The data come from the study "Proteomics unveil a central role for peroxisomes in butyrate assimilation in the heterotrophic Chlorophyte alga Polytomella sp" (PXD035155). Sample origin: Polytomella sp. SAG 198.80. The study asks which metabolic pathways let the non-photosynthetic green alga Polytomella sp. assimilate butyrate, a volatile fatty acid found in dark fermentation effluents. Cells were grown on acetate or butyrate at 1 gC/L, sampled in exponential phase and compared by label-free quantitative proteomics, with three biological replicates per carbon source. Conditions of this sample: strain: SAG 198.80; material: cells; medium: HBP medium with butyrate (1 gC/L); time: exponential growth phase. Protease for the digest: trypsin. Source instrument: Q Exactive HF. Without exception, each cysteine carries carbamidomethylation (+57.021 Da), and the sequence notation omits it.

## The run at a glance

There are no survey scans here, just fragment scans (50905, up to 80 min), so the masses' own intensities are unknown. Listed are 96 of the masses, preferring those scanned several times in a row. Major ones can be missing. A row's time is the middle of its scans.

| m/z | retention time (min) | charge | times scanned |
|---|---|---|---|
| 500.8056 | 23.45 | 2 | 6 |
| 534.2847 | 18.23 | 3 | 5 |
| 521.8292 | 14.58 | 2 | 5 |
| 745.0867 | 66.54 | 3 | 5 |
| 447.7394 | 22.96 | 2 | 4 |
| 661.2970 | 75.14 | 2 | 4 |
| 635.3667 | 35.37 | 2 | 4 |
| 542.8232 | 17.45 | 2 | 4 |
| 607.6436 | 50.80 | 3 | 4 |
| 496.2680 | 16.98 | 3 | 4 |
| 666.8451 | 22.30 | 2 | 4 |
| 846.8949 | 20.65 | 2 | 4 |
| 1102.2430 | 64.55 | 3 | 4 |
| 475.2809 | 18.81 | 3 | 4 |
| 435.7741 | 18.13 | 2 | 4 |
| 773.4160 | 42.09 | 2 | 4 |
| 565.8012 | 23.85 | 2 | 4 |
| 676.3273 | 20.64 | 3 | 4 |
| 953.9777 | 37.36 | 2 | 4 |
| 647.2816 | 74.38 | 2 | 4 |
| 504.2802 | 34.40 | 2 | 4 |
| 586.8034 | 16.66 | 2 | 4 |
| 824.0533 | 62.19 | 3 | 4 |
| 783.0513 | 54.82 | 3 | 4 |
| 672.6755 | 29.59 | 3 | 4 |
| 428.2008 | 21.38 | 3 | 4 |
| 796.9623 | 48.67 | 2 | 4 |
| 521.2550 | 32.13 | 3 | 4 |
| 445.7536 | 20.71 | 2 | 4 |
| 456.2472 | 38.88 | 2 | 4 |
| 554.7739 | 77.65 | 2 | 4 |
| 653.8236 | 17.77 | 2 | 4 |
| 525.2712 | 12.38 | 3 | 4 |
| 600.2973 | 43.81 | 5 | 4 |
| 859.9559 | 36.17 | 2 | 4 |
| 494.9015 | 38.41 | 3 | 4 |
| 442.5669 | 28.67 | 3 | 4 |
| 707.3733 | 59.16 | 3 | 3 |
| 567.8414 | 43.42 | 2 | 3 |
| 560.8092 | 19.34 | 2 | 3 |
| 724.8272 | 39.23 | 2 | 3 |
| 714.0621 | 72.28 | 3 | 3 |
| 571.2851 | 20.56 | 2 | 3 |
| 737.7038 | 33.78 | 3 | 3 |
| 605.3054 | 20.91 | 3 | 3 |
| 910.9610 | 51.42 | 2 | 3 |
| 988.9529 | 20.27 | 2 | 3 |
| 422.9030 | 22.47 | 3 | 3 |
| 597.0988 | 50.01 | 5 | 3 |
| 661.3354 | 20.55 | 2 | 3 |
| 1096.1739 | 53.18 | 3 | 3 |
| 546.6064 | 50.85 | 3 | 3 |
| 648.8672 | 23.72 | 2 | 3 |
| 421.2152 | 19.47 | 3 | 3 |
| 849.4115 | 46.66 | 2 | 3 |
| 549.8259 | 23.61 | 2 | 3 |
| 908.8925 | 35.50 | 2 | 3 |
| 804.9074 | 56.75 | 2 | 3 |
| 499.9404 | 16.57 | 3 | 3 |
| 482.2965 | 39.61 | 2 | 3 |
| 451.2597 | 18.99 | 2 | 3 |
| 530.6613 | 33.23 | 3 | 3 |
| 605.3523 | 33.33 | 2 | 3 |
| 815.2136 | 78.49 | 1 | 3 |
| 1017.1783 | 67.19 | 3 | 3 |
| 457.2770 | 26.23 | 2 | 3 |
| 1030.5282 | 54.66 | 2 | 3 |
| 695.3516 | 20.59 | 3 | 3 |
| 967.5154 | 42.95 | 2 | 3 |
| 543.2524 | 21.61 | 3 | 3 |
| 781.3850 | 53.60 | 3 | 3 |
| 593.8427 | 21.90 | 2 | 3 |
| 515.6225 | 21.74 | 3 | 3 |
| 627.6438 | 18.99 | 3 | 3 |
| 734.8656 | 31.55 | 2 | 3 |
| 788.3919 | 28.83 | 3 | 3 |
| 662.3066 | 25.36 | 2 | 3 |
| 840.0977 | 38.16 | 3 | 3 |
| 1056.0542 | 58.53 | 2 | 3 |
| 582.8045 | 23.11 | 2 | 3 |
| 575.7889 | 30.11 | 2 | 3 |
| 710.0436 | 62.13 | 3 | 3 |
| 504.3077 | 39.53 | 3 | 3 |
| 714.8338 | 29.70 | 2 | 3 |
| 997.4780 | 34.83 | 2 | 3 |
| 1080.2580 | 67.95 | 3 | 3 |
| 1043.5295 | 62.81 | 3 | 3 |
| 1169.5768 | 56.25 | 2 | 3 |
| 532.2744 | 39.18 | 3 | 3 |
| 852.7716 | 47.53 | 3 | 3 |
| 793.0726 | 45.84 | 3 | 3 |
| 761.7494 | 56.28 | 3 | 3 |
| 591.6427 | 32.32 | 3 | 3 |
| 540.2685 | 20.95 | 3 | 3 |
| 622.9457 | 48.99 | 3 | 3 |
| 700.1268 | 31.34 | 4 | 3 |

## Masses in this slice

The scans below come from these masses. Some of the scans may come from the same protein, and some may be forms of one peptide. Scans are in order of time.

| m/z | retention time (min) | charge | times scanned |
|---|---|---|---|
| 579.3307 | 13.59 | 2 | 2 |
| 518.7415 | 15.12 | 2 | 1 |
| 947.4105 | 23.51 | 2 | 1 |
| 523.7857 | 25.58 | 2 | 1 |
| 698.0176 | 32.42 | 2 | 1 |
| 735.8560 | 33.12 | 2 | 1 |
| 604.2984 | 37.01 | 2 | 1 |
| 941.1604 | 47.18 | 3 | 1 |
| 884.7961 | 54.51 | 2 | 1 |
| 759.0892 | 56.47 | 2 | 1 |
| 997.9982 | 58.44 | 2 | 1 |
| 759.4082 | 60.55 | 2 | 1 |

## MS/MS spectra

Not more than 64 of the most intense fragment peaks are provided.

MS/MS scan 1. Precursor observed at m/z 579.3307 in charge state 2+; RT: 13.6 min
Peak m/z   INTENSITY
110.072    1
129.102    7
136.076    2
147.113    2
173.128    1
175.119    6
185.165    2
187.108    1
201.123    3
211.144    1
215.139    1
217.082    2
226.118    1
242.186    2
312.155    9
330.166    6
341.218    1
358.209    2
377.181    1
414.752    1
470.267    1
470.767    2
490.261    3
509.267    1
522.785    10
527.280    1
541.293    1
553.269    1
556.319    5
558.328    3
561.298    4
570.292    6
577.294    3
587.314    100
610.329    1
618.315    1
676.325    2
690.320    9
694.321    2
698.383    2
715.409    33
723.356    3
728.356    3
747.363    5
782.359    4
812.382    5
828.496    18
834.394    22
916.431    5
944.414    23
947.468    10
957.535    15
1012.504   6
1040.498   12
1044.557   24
Peak annotations: a2 at 173.128, y1 at 175.119, b2 at 201.123, int(PL) at 211.144, int(SE) at 217.082, int(LK) at 242.186, b3-H2O at 312.155, b3 at 330.166, y6^2 at 358.209, y3 at 377.181, y7^2 at 414.752, y8-H2O^2 at 470.267, y4 at 490.261, y9^2 at 522.785, y5-NH3 at 570.292, y5 at 587.314, y6-NH3 at 698.383, y6 at 715.409, y7 at 828.496, y8 at 957.535
Peptide: ISELKPLSDR
Reliability: 99%
Close rivals: none close

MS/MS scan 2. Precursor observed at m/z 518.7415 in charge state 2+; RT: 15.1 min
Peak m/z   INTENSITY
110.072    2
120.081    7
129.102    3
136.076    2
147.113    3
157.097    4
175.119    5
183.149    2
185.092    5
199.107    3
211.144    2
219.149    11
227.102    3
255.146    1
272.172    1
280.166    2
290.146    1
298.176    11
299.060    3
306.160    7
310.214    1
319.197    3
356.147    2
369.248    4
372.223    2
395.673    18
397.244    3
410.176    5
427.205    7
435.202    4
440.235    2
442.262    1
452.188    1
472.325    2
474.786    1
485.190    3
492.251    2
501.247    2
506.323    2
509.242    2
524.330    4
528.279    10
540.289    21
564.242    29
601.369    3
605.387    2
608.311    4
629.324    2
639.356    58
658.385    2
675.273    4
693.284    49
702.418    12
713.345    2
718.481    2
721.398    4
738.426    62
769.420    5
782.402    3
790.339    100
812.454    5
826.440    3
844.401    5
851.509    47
Peak annotations: imm F at 120.081, y1 at 175.119, a2 at 219.149, y2 at 306.160, int(PEE) at 356.147, y6^2 at 395.673, y3 at 435.202, int(PEEE) at 485.190, y4 at 564.242, y5-H2O at 675.273, y5 at 693.284, y6 at 790.339
Peptide: FVPEEEMR
Reliability: 99%
Close rivals: none close

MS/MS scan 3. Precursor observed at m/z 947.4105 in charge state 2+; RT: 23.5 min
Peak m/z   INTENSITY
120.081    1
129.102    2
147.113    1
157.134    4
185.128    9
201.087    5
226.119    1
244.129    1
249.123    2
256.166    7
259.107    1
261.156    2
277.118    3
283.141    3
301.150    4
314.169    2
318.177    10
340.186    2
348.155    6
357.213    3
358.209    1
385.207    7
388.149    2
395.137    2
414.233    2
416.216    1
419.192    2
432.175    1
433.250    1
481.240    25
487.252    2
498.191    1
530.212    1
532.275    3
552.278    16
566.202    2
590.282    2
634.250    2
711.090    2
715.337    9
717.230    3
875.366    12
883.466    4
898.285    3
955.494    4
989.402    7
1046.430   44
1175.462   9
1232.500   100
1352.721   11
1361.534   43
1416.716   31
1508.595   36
Peak annotations: none made
Peptide: none found

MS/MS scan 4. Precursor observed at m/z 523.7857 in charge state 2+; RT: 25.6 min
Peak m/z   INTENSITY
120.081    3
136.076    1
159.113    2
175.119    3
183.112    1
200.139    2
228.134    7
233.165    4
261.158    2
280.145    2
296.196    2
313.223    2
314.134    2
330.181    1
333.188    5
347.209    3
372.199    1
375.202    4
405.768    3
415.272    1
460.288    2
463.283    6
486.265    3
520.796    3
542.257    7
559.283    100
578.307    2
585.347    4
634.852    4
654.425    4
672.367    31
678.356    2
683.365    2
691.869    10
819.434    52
Peak annotations: imm F at 120.081, y1 at 175.119, a3 at 200.139, b3 at 228.134, int(IF-CO) at 233.165, int(IF) at 261.158, y5^2 at 280.145, int(PES) at 314.134, y3 at 333.188, a4 at 347.209, b4 at 375.202, y9-H2O^2 at 486.265, y5-NH3 at 542.257, y5 at 559.283, y6 at 672.367, y7 at 819.434
Peptide: GGIFLPESAR
Reliability: 99%
Close rivals: none close

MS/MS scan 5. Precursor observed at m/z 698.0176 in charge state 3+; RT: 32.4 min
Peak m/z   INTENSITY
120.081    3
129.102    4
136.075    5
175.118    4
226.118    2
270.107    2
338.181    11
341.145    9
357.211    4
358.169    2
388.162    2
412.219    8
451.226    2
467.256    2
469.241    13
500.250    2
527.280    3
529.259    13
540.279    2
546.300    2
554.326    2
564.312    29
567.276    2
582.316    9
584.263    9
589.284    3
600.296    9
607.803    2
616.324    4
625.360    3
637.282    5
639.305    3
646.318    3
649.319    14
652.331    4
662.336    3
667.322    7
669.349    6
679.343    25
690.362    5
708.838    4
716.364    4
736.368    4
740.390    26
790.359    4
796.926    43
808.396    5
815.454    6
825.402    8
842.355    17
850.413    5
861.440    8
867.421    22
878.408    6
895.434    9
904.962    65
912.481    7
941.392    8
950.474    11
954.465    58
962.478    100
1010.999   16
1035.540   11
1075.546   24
Peak annotations: imm F at 120.081, y1 at 175.118, b9-H2O^2 at 500.250, y10-NH3^2 at 607.803, y10^2 at 616.324, y5 at 679.343, y12^2 at 740.390, y13^2 at 796.926, y6 at 808.396, y14^2 at 861.440, b16^2 at 895.434, y15^2 at 904.962, b17-H2O^2 at 950.474, y16^2 at 962.478, y17^2 at 1010.999, y9 at 1075.546
Peptide: APDSEITFRPAVEQFTQR
Reliability: 99%
Close rivals: none close

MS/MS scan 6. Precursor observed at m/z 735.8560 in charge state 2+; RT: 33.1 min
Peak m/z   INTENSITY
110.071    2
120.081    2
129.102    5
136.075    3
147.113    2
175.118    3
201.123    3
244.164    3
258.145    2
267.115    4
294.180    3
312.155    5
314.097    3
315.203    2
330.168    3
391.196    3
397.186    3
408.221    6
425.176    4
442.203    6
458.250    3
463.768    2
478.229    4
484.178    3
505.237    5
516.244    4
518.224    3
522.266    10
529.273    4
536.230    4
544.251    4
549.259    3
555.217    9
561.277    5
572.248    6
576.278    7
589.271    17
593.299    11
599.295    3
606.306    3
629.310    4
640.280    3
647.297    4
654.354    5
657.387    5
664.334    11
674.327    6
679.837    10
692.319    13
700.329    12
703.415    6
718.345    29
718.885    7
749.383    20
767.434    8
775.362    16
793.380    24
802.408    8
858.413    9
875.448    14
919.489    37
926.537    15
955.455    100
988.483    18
Peak annotations: imm F at 120.081, imm Y at 136.075, y1 at 175.118, b2 at 201.123, b3-H2O at 312.155, b3 at 330.168, y8^2 at 478.229, b4 at 516.244, y4 at 599.295, b6 at 700.329, y7 at 858.413, y8 at 955.455
Peptide: ISEWPSATFYNR
Reliability: 99%
Close rivals: none close

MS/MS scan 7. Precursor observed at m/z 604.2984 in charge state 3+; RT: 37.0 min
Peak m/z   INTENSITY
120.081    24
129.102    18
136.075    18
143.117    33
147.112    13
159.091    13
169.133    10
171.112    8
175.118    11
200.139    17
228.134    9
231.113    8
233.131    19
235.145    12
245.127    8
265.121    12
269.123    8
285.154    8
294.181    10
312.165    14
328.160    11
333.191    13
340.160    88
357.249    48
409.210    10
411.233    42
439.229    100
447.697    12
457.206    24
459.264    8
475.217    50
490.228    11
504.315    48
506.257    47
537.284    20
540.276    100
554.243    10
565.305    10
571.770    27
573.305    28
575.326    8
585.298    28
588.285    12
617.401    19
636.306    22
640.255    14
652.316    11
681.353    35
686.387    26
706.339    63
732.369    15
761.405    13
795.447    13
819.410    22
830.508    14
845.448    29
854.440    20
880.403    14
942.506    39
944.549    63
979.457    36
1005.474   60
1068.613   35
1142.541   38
Peak annotations: y1-H2O at 129.102, a2 at 143.117, y1 at 147.112, imm W at 159.091, b2 at 171.112, a3 at 200.139, b3 at 228.134, y2 at 333.191, b9-NH3^2 at 475.217, b10^2 at 540.276, y9^2 at 571.770, b11-H2O^2 at 588.285, y6 at 732.369, y7 at 845.448, y8 at 1005.474, y9 at 1142.541
Peptide: GIGVDNLHCLNDGLWK
Reliability: 99%
Close rivals: none close

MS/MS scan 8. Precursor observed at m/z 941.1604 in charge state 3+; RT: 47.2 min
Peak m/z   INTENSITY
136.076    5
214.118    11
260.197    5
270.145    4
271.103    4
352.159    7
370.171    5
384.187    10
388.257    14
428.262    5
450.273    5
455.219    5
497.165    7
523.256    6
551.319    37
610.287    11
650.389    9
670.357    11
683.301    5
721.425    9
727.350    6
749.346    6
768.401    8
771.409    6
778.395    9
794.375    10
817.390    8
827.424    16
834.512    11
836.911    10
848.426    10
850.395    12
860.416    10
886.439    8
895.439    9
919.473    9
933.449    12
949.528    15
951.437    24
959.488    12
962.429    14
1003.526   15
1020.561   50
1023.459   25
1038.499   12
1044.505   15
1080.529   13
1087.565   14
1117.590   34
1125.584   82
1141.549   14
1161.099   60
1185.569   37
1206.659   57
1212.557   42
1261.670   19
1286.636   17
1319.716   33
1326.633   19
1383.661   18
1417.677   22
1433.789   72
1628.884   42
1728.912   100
Peak annotations: imm Y at 136.076, b2 at 214.118, y2 at 260.197, b4-H2O at 370.171, y4 at 388.257, y5 at 551.319, y6 at 650.389, y7 at 721.425, b9 at 817.390, y8 at 834.512, y9 at 949.528, y10-NH3 at 1003.526, y10 at 1020.561, y22^2 at 1125.584, y23^2 at 1161.099, y12 at 1206.659, y14 at 1433.789, y17 at 1728.912
Peptide: VNSSLAGSTYITGHNLSVADLAVYGAIK
Reliability: 99%
Close rivals: none close

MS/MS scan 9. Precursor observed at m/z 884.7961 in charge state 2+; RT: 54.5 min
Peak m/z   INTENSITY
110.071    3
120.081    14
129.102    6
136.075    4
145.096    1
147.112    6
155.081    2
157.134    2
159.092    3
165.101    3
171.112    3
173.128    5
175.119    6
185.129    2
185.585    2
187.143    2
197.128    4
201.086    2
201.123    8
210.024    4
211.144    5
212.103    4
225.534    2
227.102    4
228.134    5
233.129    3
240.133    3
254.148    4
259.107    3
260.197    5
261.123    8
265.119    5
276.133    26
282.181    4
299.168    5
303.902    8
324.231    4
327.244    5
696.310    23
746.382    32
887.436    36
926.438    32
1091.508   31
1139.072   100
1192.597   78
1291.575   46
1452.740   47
Peak annotations: none made
Peptide: unidentified

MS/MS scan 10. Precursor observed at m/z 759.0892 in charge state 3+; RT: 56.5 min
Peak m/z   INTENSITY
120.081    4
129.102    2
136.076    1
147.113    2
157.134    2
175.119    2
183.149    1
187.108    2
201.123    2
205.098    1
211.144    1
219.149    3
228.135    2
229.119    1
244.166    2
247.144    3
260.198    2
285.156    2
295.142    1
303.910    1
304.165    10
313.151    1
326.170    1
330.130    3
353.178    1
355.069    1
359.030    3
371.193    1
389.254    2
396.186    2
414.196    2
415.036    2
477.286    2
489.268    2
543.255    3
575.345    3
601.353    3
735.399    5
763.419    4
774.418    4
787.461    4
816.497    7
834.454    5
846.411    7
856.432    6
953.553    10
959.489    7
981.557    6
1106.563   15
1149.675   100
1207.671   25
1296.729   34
Peak annotations: imm F at 120.081, y1 at 175.119, int(LP-CO) at 183.149, int(LS) at 201.123, int(FG) at 205.098, int(LP) at 211.144, a2 at 219.149, b2 at 247.144, int(FF) at 295.142, b3 at 304.165, int(PSQ) at 313.151, int(PSQT) at 414.196, y9^2 at 477.286, y11^2 at 575.345, y8 at 816.497, y9 at 953.553, b9-H2O at 959.489, b10-H2O at 1106.563, y11 at 1149.675, y12 at 1296.729
Peptide: VFGLPSQTFFPVHSAVLSALR picked at isotope +2
Reliability: 90%
Close rivals: none close

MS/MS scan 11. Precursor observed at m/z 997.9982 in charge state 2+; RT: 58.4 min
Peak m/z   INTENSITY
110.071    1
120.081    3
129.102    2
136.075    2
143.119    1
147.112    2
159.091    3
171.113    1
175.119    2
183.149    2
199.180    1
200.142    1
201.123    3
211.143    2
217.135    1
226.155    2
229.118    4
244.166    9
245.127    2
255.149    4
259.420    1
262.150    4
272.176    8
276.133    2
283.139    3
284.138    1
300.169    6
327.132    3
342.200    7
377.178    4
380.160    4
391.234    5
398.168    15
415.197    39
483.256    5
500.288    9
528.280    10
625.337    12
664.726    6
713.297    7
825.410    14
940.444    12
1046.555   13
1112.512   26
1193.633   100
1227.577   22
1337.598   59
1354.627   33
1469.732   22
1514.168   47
Peak annotations: imm F at 120.081, y1-H2O at 129.102, y1 at 147.112, imm W at 159.091, int(LD-CO) at 201.123, int(FP-CO) at 217.135, y2-H2O at 226.155, int(LD) at 229.118, y2 at 244.166, int(FP) at 245.127, a2 at 272.176, b2 at 300.169, int(LDL) at 342.200, y3 at 391.234, b3 at 415.197, a4 at 500.288, b4 at 528.280, y5 at 625.337, y7 at 825.410, y8 at 940.444, y10 at 1112.512, y12-NH3 at 1337.598, y12 at 1354.627
Peptide: WLDLIQNTADAESFFPK
Reliability: 99%
Close rivals: none close

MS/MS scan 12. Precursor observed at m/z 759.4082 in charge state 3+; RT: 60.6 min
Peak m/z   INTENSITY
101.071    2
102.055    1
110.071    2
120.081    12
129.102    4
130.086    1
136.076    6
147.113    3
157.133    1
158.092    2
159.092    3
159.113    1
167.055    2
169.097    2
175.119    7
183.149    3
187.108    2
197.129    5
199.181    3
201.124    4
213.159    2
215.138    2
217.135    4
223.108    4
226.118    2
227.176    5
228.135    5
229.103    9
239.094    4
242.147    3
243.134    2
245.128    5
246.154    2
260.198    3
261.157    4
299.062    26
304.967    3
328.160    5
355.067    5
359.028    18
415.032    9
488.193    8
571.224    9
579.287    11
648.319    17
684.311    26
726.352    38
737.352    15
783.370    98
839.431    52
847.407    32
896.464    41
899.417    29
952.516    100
Peak annotations: imm Q at 101.071, imm E at 102.055, imm H at 110.071, imm F at 120.081, y1-NH3 at 158.092, y1 at 175.119, int(IL-CO) at 199.181, int(LV) at 213.159, int(IL) at 227.176, int(QL) at 242.147, int(LF) at 261.157, int(VNN) at 328.160, b5 at 571.224, y4 at 579.287, b6 at 684.311, y5 at 726.352, b7 at 783.370, y6 at 839.431, b8 at 896.464, y7 at 952.516
Peptide: M(ox)GHTQLVIVNNVILFFQER picked at isotope +2
Reliability: 95%
Close rivals: none close

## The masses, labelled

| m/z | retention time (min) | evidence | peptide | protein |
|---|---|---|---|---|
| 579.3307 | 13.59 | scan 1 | ISELKPLSDR | 20 kDa chaperonin, chloroplastic (A0A7S0VBJ0) |
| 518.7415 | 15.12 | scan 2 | FVPEEEMR | tRNA-binding domain-containing protein (A0A7S0VRF5) |
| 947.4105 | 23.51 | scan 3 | unlabelled | - |
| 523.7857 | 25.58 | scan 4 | GGIFLPESAR | 20 kDa chaperonin, chloroplastic (A0A7S0VBJ0) |
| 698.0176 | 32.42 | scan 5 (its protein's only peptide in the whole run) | APDSEITFRPAVEQFTQR | Cytochrome P450 (A0A7S0VC43) (rests on one peptide) |
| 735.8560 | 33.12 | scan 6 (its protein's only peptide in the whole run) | ISEWPSATFYNR | RNA helicase (A0A7S0VBN7) (rests on one peptide) |
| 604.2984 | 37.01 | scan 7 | GIGVDNLHCLNDGLWK | PUA domain-containing protein (A0A7S0UUF1) |
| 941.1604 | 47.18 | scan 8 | VNSSLAGSTYITGHNLSVADLAVYGAIK | tRNA-binding domain-containing protein (A0A7S0VRF5) |
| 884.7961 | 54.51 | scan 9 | unlabelled | - |
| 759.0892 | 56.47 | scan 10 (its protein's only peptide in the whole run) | VFGLPSQTFFPVHSAVLSALR picked at isotope +2 | Cytochrome P450 (A0A7S0VC43) (rests on one peptide) |
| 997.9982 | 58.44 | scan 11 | WLDLIQNTADAESFFPK | tRNA-binding domain-containing protein (A0A7S0VRF5) |
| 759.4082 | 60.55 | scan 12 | M(ox)GHTQLVIVNNVILFFQER picked at isotope +2 | PUA domain-containing protein (A0A7S0UUF1) |

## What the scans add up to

- Scans 1 and 4: 2 peptides of 20 kDa chaperonin, chloroplastic (PPAR00522_LOCUS14224, A0A7S0VBJ0, Polytomella parva). These scans cover residues 56-65 and 122-131 of its 217 residues.
- Scans 2, 8 and 11: 3 peptides of tRNA-binding domain-containing protein (PPAR00522_LOCUS20775, A0A7S0VRF5, Polytomella parva). These scans cover residues 119-146, 166-182 and 348-355 of its 464 residues.
- Scans 5 and 10: 2 peptides of Cytochrome P450 (PPAR00522_LOCUS15982, A0A7S0VC43, Polytomella parva). These scans cover residues 117-155 of its 680 residues.
- Scans 7 and 12: 2 peptides of PUA domain-containing protein (PPAR00522_LOCUS8660, A0A7S0UUF1, Polytomella parva). These scans cover residues 58-76 and 164-179 of its 184 residues.